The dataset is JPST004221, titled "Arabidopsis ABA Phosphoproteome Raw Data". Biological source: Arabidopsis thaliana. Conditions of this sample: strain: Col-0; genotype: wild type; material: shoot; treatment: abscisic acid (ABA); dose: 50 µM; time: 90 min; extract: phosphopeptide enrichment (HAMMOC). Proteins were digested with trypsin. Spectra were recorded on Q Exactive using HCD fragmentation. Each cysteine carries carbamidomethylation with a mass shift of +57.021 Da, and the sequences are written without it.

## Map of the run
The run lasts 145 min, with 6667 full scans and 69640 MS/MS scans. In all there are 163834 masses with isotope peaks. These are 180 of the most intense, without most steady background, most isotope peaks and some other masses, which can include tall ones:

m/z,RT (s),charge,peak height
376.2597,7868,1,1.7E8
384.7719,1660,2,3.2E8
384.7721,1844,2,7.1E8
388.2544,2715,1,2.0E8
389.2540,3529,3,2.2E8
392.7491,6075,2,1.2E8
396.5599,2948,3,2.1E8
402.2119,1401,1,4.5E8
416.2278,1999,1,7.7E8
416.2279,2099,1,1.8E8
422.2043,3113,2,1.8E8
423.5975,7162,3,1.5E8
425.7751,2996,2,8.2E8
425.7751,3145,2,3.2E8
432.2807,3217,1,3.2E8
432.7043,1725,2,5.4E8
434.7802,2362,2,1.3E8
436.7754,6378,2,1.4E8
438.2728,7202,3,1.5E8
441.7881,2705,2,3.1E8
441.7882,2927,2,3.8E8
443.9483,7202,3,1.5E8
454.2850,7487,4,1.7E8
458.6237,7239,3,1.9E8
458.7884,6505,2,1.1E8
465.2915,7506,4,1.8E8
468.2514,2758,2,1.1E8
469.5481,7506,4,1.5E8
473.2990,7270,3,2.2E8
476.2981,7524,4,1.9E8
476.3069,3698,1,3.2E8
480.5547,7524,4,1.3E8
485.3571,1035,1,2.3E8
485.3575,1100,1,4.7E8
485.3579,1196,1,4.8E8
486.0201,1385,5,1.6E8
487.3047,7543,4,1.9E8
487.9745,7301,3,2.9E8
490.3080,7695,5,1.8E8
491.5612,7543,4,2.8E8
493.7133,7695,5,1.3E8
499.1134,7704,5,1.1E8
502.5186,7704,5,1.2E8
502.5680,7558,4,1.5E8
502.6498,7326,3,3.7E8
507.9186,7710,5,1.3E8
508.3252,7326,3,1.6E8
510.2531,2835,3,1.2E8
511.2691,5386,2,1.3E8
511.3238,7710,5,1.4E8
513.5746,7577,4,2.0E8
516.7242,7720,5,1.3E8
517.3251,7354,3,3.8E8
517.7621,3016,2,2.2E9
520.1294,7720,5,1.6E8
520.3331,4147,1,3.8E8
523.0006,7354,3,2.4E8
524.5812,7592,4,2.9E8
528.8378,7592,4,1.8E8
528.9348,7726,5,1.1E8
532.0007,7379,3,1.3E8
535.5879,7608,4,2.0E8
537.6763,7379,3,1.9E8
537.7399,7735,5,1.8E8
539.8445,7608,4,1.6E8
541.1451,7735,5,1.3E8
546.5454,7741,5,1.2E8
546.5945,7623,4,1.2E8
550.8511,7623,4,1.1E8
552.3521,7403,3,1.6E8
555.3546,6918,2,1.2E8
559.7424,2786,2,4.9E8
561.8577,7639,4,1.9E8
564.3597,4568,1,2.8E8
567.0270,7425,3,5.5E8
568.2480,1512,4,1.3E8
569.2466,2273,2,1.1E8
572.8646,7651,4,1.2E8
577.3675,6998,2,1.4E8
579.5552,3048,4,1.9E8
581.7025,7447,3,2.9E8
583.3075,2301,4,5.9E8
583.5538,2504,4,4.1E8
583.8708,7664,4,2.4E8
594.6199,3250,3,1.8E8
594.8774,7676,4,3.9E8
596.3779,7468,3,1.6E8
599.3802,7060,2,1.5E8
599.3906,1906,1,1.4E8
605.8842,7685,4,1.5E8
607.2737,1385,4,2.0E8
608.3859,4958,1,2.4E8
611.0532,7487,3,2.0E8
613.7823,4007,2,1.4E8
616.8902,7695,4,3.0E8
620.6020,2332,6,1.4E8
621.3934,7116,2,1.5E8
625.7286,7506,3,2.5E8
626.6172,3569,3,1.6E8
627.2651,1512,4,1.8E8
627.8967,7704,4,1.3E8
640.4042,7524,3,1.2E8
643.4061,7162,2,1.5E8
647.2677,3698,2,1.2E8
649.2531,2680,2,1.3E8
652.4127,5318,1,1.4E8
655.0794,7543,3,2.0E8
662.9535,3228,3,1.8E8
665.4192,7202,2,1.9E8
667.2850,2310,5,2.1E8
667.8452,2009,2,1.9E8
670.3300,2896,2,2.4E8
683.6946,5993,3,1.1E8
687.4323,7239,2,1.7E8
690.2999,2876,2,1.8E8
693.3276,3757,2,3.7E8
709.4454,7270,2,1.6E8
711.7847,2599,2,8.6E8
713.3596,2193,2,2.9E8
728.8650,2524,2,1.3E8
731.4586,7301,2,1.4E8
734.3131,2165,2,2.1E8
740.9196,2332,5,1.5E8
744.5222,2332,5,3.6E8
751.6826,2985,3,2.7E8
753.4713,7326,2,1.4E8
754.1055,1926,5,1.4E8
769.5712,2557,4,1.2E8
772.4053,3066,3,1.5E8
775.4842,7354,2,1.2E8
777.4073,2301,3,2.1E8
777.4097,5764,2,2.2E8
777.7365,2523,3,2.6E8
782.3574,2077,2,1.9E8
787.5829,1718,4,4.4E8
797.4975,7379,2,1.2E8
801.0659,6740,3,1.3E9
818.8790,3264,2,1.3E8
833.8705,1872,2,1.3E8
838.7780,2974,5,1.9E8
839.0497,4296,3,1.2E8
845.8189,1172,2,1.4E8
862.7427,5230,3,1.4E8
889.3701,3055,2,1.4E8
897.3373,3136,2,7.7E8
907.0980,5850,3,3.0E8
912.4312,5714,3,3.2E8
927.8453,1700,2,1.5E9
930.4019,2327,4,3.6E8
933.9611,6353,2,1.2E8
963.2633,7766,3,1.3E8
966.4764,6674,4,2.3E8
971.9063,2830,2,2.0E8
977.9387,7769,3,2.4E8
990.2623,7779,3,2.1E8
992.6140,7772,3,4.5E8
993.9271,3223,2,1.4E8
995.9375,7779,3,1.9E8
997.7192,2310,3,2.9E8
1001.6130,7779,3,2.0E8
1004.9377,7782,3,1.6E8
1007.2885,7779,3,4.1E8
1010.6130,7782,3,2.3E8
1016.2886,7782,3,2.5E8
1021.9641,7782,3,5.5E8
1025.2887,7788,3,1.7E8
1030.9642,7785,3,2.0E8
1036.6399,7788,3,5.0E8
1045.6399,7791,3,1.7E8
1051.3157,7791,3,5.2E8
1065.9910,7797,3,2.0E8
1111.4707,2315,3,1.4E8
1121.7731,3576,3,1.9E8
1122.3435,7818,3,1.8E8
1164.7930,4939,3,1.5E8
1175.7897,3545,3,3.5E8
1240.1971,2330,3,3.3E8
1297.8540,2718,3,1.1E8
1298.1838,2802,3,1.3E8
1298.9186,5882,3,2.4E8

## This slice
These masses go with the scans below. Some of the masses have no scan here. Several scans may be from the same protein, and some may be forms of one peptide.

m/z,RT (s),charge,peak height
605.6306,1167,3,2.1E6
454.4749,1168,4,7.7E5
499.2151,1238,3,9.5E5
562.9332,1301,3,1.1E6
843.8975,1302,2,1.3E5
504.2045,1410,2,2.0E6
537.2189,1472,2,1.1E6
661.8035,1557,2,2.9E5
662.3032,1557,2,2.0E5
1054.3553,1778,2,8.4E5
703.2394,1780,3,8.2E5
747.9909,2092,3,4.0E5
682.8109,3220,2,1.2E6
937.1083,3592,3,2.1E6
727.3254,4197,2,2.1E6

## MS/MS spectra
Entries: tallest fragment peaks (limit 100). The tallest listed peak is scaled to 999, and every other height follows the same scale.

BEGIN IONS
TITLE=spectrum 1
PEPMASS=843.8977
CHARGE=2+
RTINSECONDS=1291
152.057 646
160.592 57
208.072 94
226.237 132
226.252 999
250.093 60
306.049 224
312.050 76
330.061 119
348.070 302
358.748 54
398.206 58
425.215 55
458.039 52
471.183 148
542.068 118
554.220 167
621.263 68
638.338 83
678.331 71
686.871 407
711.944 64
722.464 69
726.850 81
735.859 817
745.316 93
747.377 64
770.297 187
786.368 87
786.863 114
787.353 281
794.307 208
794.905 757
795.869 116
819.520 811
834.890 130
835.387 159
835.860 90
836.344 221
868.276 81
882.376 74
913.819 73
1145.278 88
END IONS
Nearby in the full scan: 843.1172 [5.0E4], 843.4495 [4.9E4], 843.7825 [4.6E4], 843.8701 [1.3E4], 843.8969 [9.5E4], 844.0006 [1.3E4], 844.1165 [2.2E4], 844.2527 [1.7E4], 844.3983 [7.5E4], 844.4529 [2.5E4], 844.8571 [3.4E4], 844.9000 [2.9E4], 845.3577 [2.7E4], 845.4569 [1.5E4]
Peak identities: 722.46 y6, 819.52 y7, 735.86 y13 2+, 868.28 b8, 786.37 b14 2+, 638.34 y12-H3PO4 2+, 678.33 y12-H2O 2+, 686.87 y13-H3PO4 2+, 726.85 y13-H2O 2+, 554.22 b6-H3PO4, 770.30 b8-H3PO4, 794.91 parent-H3PO4 2+, 834.89 parent-H2O 2+, 835.39 parent-NH3 2+
Rank 1: SEPGNS(+79.97)DTPPKRPKP (prob. 0.55) / SEPGNSDT(+79.97)PPKRPKP (prob. 0.30)

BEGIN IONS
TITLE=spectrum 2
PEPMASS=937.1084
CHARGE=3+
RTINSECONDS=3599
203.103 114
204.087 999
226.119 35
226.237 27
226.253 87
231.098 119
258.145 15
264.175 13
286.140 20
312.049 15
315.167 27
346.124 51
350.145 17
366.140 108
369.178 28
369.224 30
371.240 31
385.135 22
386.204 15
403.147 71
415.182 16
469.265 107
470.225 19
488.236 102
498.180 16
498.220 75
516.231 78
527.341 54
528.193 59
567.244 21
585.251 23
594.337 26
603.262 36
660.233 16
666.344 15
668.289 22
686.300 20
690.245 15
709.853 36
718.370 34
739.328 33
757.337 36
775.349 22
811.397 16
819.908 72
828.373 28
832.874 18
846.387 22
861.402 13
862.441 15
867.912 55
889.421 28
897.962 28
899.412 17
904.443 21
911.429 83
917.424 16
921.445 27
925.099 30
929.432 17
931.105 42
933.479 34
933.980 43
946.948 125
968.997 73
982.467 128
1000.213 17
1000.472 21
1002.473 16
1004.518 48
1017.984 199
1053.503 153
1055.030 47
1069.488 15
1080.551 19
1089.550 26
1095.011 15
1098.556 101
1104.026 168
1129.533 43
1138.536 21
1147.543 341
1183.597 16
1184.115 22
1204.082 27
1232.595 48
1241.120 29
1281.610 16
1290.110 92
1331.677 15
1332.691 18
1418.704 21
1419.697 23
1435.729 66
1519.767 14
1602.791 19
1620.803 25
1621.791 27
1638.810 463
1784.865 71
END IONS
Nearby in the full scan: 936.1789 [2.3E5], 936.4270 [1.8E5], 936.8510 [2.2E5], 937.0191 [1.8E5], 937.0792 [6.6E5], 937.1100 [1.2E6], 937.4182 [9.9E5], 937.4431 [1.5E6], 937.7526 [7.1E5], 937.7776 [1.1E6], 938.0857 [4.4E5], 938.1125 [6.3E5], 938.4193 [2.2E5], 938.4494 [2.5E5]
Peak identities: 371.24 y3, 527.34 y4, 264.18 y4 2+, 469.27 y8 2+, 867.91 y16 2+, 911.43 y17 2+, 946.95 y18 2+, 982.47 y19 2+, 1017.98 y20 2+, 1053.50 y21 2+, 1104.03 y22 2+, 1147.54 y23 2+, 1204.08 y24 2+, 1232.60 y25 2+, 1290.11 y26 2+, 231.10 b2, 346.12 b3, 403.15 b4, 516.23 b5, 603.26 b6, 775.35 b8, 846.39 b9, 917.42 b10, 862.44 y17-H3PO4 2+, 897.96 y18-H3PO4 2+, 933.48 y19-H3PO4 2+, 969.00 y20-H3PO4 2+, 1004.52 y21-H3PO4 2+, 1055.03 y22-H3PO4 2+, 1098.56 y23-H3PO4 2+, 1138.54 y23-H2O 2+, 1183.60 y25-H3PO4 2+, 1241.12 y26-H3PO4 2+, 385.14 b4-H2O, 498.22 b5-H2O, 585.25 b6-H2O, 686.30 b7-H2O, 757.34 b8-H2O, 828.37 b9-H2O, 899.41 b10-H2O, 203.10 a2, 488.24 a5, 889.42 a10, 904.44 parent-H3PO4 3+, 931.11 parent-H2O 3+, 258.15 internal-GLS, 286.14 internal-DGL, 315.17 internal-VQS, 386.20 internal-AVQS, 415.18 internal-EDGL, 933.98 y19-H3PO4 2+ isotope
Rank 1: TEDGLSTAAAASGSTAVQSS(+79.97)PPTDRPVR (prob. 0.70) / TEDGLSTAAAASGSTAVQS(+79.97)SPPTDRPVR (prob. 0.20)

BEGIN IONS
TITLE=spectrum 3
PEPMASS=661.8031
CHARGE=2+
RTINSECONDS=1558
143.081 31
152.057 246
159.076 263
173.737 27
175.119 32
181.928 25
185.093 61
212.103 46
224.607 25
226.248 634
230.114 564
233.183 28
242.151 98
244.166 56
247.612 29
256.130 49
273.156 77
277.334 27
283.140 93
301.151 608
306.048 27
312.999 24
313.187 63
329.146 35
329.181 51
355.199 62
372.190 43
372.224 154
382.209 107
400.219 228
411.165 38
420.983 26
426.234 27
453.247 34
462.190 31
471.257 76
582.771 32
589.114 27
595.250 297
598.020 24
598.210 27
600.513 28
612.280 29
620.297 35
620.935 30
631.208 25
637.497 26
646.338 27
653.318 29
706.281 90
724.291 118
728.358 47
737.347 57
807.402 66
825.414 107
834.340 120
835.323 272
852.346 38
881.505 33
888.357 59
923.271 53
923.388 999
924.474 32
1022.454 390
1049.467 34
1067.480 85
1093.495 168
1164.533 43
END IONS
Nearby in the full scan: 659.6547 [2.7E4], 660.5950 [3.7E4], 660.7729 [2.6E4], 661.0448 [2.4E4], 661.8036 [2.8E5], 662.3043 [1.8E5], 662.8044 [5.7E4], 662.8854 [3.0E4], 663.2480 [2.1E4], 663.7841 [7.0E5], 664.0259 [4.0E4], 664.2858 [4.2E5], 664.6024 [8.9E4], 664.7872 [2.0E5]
Peak identities: 244.17 y2, 411.17 y3, 595.25 y5, 724.29 y6, 852.35 y7, 923.39 y8, 1022.45 y9, 1093.50 y10, 1164.53 y11, 582.77 y11 2+, 159.08 b2, 230.11 b3, 301.15 b4, 400.22 b5, 471.26 b6, 728.36 b8, 825.41 b9, 313.19 y3-H3PO4, 706.28 y6-H2O, 834.34 y7-H2O, 835.32 y7-NH3, 924.47 y9-H3PO4, 212.10 b3-H2O, 283.14 b4-H2O, 382.21 b5-H2O, 453.25 b6-H2O, 807.40 b9-H2O, 273.16 a4, 372.22 a5, 143.08 internal-AA, 185.09 internal-PS, 242.15 internal-AAV, 329.15 internal-AQE
Rank 1: SAAAVAQEPSS(+79.97)PK (prob. 0.98)

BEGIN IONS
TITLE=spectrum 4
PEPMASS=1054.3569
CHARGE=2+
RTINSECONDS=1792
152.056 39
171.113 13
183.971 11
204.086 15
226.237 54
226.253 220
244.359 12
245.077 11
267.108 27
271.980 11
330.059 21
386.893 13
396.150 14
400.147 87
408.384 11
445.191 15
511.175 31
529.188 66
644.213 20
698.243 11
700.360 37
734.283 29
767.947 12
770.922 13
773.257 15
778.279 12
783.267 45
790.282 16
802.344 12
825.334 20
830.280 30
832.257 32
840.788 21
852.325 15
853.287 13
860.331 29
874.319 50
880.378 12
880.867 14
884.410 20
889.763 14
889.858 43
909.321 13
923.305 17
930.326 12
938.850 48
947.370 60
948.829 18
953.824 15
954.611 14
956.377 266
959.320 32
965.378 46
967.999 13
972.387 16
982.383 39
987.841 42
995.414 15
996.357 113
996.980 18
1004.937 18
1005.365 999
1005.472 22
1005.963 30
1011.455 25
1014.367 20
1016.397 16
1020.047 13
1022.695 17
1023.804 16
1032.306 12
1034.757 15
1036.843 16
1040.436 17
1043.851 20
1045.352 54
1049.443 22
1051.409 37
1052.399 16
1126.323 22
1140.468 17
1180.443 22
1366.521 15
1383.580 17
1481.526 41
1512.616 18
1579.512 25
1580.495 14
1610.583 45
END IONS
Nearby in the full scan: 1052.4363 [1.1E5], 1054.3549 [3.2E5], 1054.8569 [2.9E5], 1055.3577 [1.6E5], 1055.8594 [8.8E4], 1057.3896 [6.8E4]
Peak identities: 400.15 y3, 529.19 y4, 644.21 y5, 773.26 y6, 830.28 y7, 959.32 y8, 1126.32 y9, 832.26 y13 2+, 889.76 y14 2+, 445.19 b4, 700.36 b6, 982.38 b8, 1579.51 b13, 923.31 b15 2+, 987.84 b16 2+, 245.08 y2-H2O, 511.18 y4-H2O, 783.27 y13-H3PO4 2+, 840.79 y14-H3PO4 2+, 948.83 y16-H3PO4 2+, 884.41 b8-H3PO4, 1051.41 b9-H3PO4, 1180.44 b10-H3PO4, 1366.52 b12-H3PO4, 1481.53 b13-H3PO4, 1610.58 b14-H3PO4, 874.32 b15-H3PO4 2+, 938.85 b16-H3PO4 2+, 1005.37 parent-H3PO4 2+, 1045.35 parent-H2O 2+, 267.11 internal-EH, 396.15 internal-EHE
Rank 1: LSEDVRS(+79.97)DS(+79.97)EGEDEHED (prob. 0.99)

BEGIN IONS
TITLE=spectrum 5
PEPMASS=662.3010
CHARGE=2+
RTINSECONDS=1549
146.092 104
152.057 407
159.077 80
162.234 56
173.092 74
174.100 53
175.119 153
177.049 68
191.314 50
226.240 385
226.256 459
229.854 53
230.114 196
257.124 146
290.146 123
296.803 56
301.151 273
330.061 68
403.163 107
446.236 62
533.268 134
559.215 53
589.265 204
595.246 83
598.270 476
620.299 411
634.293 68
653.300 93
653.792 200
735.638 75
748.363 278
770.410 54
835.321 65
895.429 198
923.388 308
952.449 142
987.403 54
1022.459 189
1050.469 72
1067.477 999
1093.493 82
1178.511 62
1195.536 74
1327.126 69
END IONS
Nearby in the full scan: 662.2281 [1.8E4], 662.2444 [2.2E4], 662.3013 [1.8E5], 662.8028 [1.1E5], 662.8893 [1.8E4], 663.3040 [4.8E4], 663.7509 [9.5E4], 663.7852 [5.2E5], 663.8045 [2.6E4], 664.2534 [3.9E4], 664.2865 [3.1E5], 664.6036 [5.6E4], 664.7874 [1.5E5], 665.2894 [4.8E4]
Peak identities: 595.25 y5, 923.39 y8, 1022.46 y9, 1093.49 y10, 159.08 b2, 230.11 b3, 301.15 b4, 835.32 y7-NH3
Rank 1: SAAAVAQEPSS(+79.97)PK as its M+1 isotope (prob. 0.35) / SAAAVAQEPS(+79.97)SPK as its M+1 isotope (prob. 0.20)

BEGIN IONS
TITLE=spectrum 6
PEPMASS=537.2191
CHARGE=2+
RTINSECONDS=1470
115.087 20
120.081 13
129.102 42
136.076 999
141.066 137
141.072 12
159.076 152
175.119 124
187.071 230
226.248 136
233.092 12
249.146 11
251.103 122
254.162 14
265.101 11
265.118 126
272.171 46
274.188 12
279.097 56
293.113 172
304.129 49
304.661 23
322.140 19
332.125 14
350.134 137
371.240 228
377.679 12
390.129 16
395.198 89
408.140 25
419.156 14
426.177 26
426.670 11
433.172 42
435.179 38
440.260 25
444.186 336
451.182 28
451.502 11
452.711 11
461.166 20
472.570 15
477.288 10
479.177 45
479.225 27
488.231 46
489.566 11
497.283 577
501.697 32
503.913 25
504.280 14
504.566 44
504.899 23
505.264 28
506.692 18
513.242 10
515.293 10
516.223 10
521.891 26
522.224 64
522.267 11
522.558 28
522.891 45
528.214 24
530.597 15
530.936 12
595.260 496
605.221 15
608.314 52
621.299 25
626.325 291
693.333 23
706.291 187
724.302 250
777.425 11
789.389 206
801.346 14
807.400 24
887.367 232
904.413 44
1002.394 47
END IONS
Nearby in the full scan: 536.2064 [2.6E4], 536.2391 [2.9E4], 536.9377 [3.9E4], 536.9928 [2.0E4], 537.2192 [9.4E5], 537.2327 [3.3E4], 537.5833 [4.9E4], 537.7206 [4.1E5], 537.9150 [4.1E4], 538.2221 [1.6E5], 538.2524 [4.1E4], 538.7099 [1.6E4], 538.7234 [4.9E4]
Peak identities: 175.12 y1, 274.19 y2, 371.24 y3, 595.26 y5, 724.30 y6, 887.37 y7, 444.19 y7 2+, 1002.39 y8, 501.70 y8 2+, 187.07 b2, 350.13 b3, 479.18 b4, 440.26 y4-H3PO4, 497.28 y5-H3PO4, 249.15 y5-H3PO4 2+, 626.33 y6-H3PO4, 706.29 y6-H2O, 789.39 y7-H3PO4, 395.20 y7-H3PO4 2+, 435.18 y7-H2O 2+, 904.41 y8-H3PO4, 452.71 y8-H3PO4 2+, 332.13 b3-H2O, 461.17 b4-H2O, 605.22 b6-H3PO4, 801.35 b8-H3PO4, 159.08 a2, 322.14 a3, 451.18 a4, 488.23 parent-H3PO4 2+, 528.21 parent-H2O 2+, 251.10 internal-DY-CO, 265.12 internal-YE-CO, 279.10 internal-DY, 293.11 internal-YE, 390.13 internal-DYE-H2O, 408.14 internal-DYE, 136.08 Imm-Y
Rank 1: ADYEGS(+79.97)PVR (prob. 0.99)

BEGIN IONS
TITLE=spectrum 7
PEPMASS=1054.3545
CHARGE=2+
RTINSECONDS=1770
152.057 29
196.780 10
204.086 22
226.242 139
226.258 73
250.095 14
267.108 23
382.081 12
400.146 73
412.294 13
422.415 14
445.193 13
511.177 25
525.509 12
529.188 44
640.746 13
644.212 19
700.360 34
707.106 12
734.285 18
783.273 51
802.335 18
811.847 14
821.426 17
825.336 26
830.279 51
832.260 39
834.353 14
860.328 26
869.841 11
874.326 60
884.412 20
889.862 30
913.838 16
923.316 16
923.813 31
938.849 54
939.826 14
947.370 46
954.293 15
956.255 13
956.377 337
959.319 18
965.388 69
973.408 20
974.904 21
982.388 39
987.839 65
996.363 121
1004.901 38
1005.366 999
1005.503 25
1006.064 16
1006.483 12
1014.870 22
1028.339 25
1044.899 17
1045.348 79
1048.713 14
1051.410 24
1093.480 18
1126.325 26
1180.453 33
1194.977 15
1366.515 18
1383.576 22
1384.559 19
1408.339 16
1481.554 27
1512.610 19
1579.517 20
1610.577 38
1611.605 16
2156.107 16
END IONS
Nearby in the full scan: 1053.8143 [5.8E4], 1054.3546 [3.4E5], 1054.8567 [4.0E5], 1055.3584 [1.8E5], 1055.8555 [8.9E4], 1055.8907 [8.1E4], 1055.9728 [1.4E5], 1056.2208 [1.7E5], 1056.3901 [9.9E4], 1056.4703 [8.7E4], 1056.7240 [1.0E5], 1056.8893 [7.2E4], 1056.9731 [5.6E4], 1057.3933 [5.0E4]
Same precursor as scan 4 and at about the same time. Shared peaks include that scan's b16 2+, y3, y4, y5, y7, y8, y9 and y13 2+.
Peak identities: 400.15 y3, 529.19 y4, 644.21 y5, 830.28 y7, 959.32 y8, 1126.33 y9, 1408.34 y11, 832.26 y13 2+, 954.29 y15 2+, 445.19 b4, 700.36 b6, 982.39 b8, 1579.52 b13, 923.32 b15 2+, 987.84 b16 2+, 511.18 y4-H2O, 1028.34 y9-H3PO4, 783.27 y13-H3PO4 2+, 884.41 b8-H3PO4, 1051.41 b9-H3PO4, 1180.45 b10-H3PO4, 1366.52 b12-H3PO4, 1481.55 b13-H3PO4, 1610.58 b14-H3PO4, 874.33 b15-H3PO4 2+, 938.85 b16-H3PO4 2+, 1005.37 parent-H3PO4 2+, 1045.35 parent-H2O 2+, 267.11 internal-EH, 923.81 b15 2+ isotope
Rank 1: LSEDVRS(+79.97)DS(+79.97)EGEDEHED (prob. 0.99)

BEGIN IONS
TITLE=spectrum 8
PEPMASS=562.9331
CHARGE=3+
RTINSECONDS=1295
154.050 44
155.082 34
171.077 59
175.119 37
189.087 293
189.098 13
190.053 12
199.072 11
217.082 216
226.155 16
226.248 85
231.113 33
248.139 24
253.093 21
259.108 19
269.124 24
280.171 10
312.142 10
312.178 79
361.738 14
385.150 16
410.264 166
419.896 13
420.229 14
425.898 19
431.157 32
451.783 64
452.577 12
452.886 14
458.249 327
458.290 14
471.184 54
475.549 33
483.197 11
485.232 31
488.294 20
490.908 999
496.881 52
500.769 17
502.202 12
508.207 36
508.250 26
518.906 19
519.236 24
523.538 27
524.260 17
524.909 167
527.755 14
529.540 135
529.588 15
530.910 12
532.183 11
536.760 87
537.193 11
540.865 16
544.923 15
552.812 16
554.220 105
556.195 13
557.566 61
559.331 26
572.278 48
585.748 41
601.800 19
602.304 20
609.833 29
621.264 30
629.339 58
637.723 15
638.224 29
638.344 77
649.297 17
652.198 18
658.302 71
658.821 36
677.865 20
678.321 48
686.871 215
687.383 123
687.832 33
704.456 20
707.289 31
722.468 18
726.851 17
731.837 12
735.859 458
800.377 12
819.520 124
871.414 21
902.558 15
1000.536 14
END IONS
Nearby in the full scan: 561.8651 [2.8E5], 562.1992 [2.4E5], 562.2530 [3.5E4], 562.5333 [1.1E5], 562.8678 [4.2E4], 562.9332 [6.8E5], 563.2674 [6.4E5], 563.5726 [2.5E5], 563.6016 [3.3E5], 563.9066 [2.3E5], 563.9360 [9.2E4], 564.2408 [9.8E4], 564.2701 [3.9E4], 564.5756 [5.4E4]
Peak identities: 722.47 y6, 361.74 y6 2+, 819.52 y7, 410.26 y7 2+, 1000.54 y8, 500.77 y8 2+, 601.80 y10 2+, 658.82 y11 2+, 735.86 y13 2+, 490.91 y13 3+, 800.38 y14 2+, 217.08 b2, 226.16 y2-H2O, 902.56 y8-H3PO4, 451.78 y8-H3PO4 2+, 552.81 y10-H3PO4 2+, 609.83 y11-H3PO4 2+, 638.34 y12-H3PO4 2+, 678.32 y12-H2O 2+, 686.87 y13-H3PO4 2+, 726.85 y13-H2O 2+, 199.07 b2-H2O, 554.22 b6-H2O, 189.09 a2, 269.12 internal-PGN, 471.18 internal-PGNSD, 652.20 internal-PGNSDT(+79.97), 704.46 internal-PPKRPK, 602.30 y10 2+ isotope
Rank 1: SEPGNSDT(+79.97)PPKRPKP (prob. 0.99)

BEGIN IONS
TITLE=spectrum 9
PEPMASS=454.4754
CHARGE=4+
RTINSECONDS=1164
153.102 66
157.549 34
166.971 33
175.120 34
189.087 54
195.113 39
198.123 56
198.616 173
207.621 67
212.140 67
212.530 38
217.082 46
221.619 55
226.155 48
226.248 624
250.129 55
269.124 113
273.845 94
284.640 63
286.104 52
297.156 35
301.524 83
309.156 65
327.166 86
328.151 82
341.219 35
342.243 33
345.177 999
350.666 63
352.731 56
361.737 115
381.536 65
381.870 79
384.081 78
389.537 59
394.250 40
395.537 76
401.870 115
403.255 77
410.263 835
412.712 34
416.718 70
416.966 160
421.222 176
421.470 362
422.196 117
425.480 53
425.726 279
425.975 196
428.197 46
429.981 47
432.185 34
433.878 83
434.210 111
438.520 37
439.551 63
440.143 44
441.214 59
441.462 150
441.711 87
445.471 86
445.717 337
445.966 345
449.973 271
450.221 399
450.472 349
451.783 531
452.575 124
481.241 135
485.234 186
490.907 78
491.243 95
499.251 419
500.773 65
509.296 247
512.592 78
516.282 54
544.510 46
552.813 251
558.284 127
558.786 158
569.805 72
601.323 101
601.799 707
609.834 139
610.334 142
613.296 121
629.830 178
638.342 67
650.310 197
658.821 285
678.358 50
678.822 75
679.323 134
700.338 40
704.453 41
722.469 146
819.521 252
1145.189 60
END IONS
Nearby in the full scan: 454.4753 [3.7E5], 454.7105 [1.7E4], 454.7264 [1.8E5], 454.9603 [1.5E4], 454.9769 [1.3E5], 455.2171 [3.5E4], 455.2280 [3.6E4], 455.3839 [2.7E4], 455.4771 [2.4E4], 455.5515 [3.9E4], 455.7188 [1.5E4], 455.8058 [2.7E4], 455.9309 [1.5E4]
Compared with scan 8, the neutral mass is about 128.10 Da heavier. Recurring here: that scan's y6, y6 2+, y7, y7 2+, y8 2+, y10 2+, y11 2+ and y13 3+. Moved by the same mass: that scan's b2 to 345.18 (b3 here).
Peak identities: 341.22 y3, 722.47 y6, 361.74 y6 2+, 819.52 y7, 410.26 y7 2+, 273.85 y7 3+, 500.77 y8 2+, 558.28 y9 2+, 601.80 y10 2+, 658.82 y11 2+, 439.55 y11 3+, 490.91 y13 3+, 345.18 b3, 221.62 b4 2+, 499.25 b5, 250.13 b5 2+, 613.30 b6, 350.67 b7 2+, 226.16 y2-H2O, 451.78 y8-H3PO4 2+, 509.30 y9-H3PO4 2+, 552.81 y10-H3PO4 2+, 609.83 y11-H3PO4 2+, 650.31 y11-NH3 2+, 638.34 y12-H3PO4 2+, 678.82 y12-NH3 2+, 198.12 b2-H2O, 327.17 b3-H2O, 328.15 b3-NH3, 481.24 b5-H2O, 429.98 parent-H3PO4 4+, 449.97 parent-H2O 4+, 450.22 parent-NH3 4+, 189.09 internal-SE-CO, 195.11 internal-PP, 217.08 internal-SE, 269.12 internal-PGN, 384.08 internal-SDT(+79.97), 704.45 internal-PPKRPK, 450.47 parent-NH3 4+ isotope, 491.24 y13 3+ isotope, 558.79 y9 2+ isotope, 610.33 y11-H3PO4 2+ isotope
Rank 1: KSEPGNSDT(+79.97)PPKRPKP (prob. 0.99)

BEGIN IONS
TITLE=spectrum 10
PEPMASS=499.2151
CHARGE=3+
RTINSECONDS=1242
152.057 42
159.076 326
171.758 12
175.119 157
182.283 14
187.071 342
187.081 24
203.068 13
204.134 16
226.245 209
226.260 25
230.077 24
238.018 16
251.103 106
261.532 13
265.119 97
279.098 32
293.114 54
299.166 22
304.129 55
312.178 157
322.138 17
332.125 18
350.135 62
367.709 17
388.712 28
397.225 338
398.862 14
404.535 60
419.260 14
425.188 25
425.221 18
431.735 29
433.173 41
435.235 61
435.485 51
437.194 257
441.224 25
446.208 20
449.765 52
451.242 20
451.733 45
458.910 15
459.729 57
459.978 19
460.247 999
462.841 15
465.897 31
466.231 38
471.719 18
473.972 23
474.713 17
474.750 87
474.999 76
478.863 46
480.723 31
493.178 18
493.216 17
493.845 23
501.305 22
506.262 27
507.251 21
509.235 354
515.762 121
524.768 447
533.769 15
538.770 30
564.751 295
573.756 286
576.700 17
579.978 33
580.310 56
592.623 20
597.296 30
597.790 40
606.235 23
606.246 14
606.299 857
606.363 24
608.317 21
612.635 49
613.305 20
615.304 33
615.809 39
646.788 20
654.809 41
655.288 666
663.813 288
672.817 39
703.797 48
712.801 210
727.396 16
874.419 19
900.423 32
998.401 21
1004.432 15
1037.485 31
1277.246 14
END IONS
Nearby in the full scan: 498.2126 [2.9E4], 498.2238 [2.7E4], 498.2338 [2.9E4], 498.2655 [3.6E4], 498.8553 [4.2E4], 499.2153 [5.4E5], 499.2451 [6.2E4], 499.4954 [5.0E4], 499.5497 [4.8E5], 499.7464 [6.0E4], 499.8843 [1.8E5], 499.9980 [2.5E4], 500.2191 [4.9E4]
Against scan 6, this peptide measures about 422.20 Da heavier. The peaks in common include that scan's b2, b3 and y1. Moved by the same mass, divided by the ion's charge: scan 6's y7 2+ to 655.29 (y10 2+ here), y8 2+ to 712.80 (y11 2+ here).
Peak identities: 175.12 y1, 312.18 y2, 441.22 y3, 299.17 y4 2+, 397.23 y6 2+, 480.72 y7 2+, 509.24 y8 2+, 573.76 y9 2+, 655.29 y10 2+, 437.19 y10 3+, 712.80 y11 2+, 187.07 b2, 350.14 b3, 388.71 y6-NH3 2+, 431.74 y7-H3PO4 2+, 471.72 y7-H2O 2+, 460.25 y8-H3PO4 2+, 524.77 y9-H3PO4 2+, 564.75 y9-H2O 2+, 606.30 y10-H3PO4 2+, 663.81 y11-H3PO4 2+, 703.80 y11-H2O 2+, 332.13 b3-H2O, 159.08 a2, 322.14 a3, 493.22 parent-H2O 3+, 251.10 internal-DY-CO, 265.12 internal-YE-CO, 279.10 internal-DY, 293.11 internal-YE
Rank 1: ADYEGS(+79.97)PVREHR (prob. 0.99)

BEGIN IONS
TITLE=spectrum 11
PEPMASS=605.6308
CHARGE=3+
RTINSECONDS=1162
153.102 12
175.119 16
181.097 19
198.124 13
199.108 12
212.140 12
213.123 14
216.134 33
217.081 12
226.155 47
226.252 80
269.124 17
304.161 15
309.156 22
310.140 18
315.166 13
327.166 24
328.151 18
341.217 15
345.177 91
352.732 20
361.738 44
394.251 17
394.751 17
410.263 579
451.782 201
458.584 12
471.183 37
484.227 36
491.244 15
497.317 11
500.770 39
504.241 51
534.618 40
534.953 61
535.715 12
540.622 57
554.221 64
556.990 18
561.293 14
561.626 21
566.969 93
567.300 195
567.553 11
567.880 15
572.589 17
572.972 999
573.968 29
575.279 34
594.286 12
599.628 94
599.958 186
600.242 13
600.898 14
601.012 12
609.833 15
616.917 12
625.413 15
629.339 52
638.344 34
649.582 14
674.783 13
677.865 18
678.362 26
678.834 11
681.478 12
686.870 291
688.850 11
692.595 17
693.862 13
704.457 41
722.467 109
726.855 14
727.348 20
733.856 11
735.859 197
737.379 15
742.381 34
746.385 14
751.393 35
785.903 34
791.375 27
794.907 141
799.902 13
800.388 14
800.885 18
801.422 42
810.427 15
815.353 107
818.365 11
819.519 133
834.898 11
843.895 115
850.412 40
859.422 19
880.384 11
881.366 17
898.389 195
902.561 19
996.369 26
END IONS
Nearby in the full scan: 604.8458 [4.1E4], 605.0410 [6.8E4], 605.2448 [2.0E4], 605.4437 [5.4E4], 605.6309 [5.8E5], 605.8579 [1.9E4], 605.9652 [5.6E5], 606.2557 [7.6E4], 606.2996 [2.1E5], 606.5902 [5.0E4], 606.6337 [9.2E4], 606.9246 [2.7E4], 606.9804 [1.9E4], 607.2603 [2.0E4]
Same neutral mass as scan 9, in a different charge state and at about the same time. The peaks in common include scan 9's b3, y3, y6, y6 2+, y7, y7 2+ and y8 2+.
Peak identities: 341.22 y3, 497.32 y4, 625.41 y5, 722.47 y6, 361.74 y6 2+, 819.52 y7, 410.26 y7 2+, 500.77 y8 2+, 735.86 y13 2+, 843.90 y15 2+, 216.13 b2, 345.18 b3, 815.35 b8, 996.37 b9, 850.41 b15 2+, 226.16 y2-H2O, 902.56 y8-H3PO4, 451.78 y8-H3PO4 2+, 609.83 y11-H3PO4 2+, 638.34 y12-H3PO4 2+, 686.87 y13-H3PO4 2+, 726.86 y13-H2O 2+, 727.35 y13-NH3 2+, 751.39 y14-H3PO4 2+, 791.38 y14-H2O 2+, 794.91 y15-H3PO4 2+, 834.90 y15-H2O 2+, 198.12 b2-H2O, 199.11 b2-NH3, 327.17 b3-H2O, 328.15 b3-NH3, 898.39 b9-H3PO4, 688.85 b13-H3PO4 2+, 737.38 b14-H3PO4 2+, 801.42 b15-H3PO4 2+, 572.97 parent-H3PO4 3+, 599.63 parent-H2O 3+, 599.96 parent-NH3 3+, 217.08 internal-SE, 269.12 internal-PGN, 471.18 internal-PGNSD, 704.46 internal-PPKRPK
Rank 1: KSEPGNSDT(+79.97)PPKRPKP (prob. 0.99)

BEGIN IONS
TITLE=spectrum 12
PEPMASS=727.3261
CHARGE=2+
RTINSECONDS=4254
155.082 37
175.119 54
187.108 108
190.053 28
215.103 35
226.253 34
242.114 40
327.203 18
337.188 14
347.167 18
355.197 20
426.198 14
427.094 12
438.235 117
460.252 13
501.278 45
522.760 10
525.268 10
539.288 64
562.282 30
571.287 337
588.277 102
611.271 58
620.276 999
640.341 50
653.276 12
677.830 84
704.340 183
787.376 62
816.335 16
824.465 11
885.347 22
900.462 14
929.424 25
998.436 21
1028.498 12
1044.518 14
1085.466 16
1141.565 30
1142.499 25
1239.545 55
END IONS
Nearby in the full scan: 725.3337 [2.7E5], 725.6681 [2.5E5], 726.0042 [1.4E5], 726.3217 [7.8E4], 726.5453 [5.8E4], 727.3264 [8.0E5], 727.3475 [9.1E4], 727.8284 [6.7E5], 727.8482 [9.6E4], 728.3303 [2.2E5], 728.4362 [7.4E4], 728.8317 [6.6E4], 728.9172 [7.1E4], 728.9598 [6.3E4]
Peak identities: 175.12 y1, 347.17 y3, 460.25 y4, 704.34 y6, 885.35 y7, 998.44 y8, 1085.47 y9, 1142.50 y10, 1239.55 y11, 620.28 y11 2+, 215.10 b2, 640.34 y6-CH4SO, 787.38 y7-H3PO4, 900.46 y8-H3PO4, 1044.52 y10-H3PO4, 522.76 y10-H3PO4 2+, 1141.57 y11-H3PO4, 571.29 y11-H3PO4 2+, 588.28 y11-CH4SO 2+, 611.27 y11-H2O 2+, 187.11 a2, 155.08 internal-PG, 242.11 internal-PGS, 355.20 internal-PGSL
Rank 1: DVPGSLT(+79.97)PM(+15.99)LGDR (prob. 0.99)

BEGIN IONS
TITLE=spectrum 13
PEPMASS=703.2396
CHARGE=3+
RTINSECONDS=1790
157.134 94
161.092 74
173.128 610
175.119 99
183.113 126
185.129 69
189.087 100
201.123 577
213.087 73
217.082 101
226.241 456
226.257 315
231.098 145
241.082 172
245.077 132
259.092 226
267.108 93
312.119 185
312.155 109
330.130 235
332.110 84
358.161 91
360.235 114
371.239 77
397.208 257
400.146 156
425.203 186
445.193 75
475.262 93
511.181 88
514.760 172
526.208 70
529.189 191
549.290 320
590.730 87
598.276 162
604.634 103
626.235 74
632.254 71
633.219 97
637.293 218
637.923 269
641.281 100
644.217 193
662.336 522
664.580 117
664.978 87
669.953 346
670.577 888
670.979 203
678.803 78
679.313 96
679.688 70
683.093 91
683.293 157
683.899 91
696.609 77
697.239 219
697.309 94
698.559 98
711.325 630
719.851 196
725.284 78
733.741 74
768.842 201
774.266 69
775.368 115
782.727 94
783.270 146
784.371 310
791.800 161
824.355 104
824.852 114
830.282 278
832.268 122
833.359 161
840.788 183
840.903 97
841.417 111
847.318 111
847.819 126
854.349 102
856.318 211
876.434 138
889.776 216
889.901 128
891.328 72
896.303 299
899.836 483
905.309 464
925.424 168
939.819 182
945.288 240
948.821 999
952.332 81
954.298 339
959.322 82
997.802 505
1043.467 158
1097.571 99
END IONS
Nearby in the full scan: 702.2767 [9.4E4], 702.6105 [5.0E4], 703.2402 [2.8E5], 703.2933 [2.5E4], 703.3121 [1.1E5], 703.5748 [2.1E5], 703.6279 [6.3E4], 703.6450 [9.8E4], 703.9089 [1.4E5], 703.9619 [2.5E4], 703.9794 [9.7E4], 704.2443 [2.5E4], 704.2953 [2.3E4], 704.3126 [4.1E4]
Same neutral mass as scan 4, in a different charge state and at about the same time. Recurring here: scan 4's b4, y3, y4, y5, y7, y8, y13 2+ and y14 2+.
Peak identities: 400.15 y3, 529.19 y4, 644.22 y5, 830.28 y7, 959.32 y8, 782.73 y12 2+, 832.27 y13 2+, 889.78 y14 2+, 954.30 y15 2+, 201.12 b2, 445.19 b4, 245.08 y2-H2O, 511.18 y4-H2O, 733.74 y12-H3PO4 2+, 783.27 y13-H3PO4 2+, 840.79 y14-H3PO4 2+, 905.31 y15-H3PO4 2+, 945.29 y15-H2O 2+, 948.82 y16-H3PO4 2+, 183.11 b2-H2O, 312.16 b3-H2O, 526.21 b9-H3PO4 2+, 590.73 b10-H3PO4 2+, 173.13 a2, 670.58 parent-H3PO4 3+, 697.24 parent-H2O 3+, 332.11 internal-SED
Rank 1: LSEDVRS(+79.97)DS(+79.97)EGEDEHED (prob. 0.99)

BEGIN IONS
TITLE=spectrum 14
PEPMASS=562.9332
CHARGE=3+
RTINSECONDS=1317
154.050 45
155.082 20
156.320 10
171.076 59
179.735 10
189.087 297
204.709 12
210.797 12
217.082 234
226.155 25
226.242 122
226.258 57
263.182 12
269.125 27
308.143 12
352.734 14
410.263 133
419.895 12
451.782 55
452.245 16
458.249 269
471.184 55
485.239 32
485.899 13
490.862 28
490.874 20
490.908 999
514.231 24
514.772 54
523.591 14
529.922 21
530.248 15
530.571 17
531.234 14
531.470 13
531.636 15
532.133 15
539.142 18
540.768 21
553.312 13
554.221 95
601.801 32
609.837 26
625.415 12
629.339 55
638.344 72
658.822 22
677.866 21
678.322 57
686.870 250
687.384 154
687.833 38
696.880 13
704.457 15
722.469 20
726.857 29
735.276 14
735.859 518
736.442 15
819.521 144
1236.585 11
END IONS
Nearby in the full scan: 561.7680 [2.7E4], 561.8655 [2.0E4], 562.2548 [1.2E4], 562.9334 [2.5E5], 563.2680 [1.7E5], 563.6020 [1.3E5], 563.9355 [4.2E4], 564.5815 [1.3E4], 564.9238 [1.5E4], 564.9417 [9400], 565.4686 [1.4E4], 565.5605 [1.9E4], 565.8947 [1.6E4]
The same precursor as scan 8 and at about the same time. The peaks in common include scan 8's b2, y6, y7, y7 2+, y10 2+, y11 2+, y13 2+ and y13 3+.
Peak identities: 625.42 y5, 722.47 y6, 819.52 y7, 410.26 y7 2+, 601.80 y10 2+, 658.82 y11 2+, 735.86 y13 2+, 490.91 y13 3+, 217.08 b2, 226.16 y2-H2O, 451.78 y8-H3PO4 2+, 609.84 y11-H3PO4 2+, 638.34 y12-H3PO4 2+, 678.32 y12-H2O 2+, 686.87 y13-H3PO4 2+, 726.86 y13-H2O 2+, 554.22 b6-H2O, 189.09 a2, 155.08 internal-PG, 269.13 internal-PGN, 471.18 internal-PGNSD, 704.46 internal-PPKRPK
Rank 1: SEPGNSDT(+79.97)PPKRPKP (prob. 0.95)

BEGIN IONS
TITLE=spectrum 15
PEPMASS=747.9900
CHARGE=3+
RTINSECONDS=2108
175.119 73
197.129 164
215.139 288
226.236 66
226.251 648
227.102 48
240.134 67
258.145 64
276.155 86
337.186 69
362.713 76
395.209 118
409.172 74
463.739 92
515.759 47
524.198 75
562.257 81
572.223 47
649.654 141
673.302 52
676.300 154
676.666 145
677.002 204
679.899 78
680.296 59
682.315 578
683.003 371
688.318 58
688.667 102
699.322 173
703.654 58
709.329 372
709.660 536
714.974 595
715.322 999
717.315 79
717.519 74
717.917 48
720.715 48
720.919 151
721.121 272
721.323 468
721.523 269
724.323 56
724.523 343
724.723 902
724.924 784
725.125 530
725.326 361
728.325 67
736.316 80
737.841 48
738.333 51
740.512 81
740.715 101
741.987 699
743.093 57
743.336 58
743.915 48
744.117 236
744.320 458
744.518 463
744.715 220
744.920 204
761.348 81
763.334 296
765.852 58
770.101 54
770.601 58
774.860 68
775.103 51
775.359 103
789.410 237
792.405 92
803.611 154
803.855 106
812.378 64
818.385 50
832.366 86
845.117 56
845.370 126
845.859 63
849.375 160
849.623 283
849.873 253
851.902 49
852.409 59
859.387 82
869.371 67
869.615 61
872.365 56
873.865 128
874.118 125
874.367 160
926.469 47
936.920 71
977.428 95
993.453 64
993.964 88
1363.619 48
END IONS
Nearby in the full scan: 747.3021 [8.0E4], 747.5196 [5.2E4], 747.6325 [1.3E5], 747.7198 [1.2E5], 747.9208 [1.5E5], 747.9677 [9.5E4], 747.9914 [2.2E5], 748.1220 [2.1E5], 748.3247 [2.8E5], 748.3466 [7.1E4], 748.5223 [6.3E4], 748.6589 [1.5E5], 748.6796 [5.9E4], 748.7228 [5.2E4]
Peak identities: 175.12 y1, 789.41 y7, 395.21 y7 2+, 926.47 y8, 463.74 y8 2+, 725.33 y12 2+, 851.90 y14 2+, 258.15 b2, 240.13 b2-H2O, 741.99 parent-H2O 3+, 852.41 y14 2+ isotope
Rank 1: EKDS(+79.97)PRS(+79.97)QLDHPTTESVR (prob. 0.90)

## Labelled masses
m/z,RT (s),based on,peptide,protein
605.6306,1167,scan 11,KSEPGNSDT(+79.97)PPKRPKP,DOT2
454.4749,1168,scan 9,KSEPGNSDT(+79.97)PPKRPKP,DOT2
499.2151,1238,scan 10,ADYEGS(+79.97)PVREHR,DOT2
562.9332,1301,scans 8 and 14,SEPGNSDT(+79.97)PPKRPKP,DOT2
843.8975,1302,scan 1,SEPGNS(+79.97)DTPPKRPKP (site uncertain),DOT2
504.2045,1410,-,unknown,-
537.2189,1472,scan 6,ADYEGS(+79.97)PVR,DOT2
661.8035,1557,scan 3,SAAAVAQEPSS(+79.97)PK,"Arabidopsis thaliana genomic DNA, chromosome 5, P1 clone:MOK16 (Q9LYX4)"
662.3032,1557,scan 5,SAAAVAQEPSS(+79.97)PK as its M+1 isotope (only a guess),"Arabidopsis thaliana genomic DNA, chromosome 5, P1 clone:MOK16 (Q9LYX4), if the peptide is right"
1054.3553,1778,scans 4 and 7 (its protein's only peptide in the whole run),LSEDVRS(+79.97)DS(+79.97)EGEDEHED,LOH3 (rests on one peptide)
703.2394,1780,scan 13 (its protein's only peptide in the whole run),LSEDVRS(+79.97)DS(+79.97)EGEDEHED,LOH3 (rests on one peptide)
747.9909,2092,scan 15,EKDS(+79.97)PRS(+79.97)QLDHPTTESVR,"Arabidopsis thaliana genomic DNA, chromosome 5, P1 clone:MOK16 (Q9LYX4)"
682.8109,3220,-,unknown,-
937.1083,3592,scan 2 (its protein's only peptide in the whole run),TEDGLSTAAAASGSTAVQSS(+79.97)PPTDRPVR (site uncertain),CCT1 (rests on one peptide)
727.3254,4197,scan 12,DVPGSLT(+79.97)PM(+15.99)LGDR,DOT2

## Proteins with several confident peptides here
- Scans 1, 6, 8, 9, 10, 11, 12 and 14: 5 peptides of SART-1 family protein DOT2 (DOT2, Q9LFE0). These scans cover residues 17-28, 782-794 and 805-820 of its 820 residues.
- Scans 3 and 15: 2 peptides of Arabidopsis thaliana genomic DNA, chromosome 5, P1 clone:MOK16 (At5g03110, Q9LYX4). These scans cover residues 57-69 and 137-154 of its 283 residues. Scan 5 may belong here too.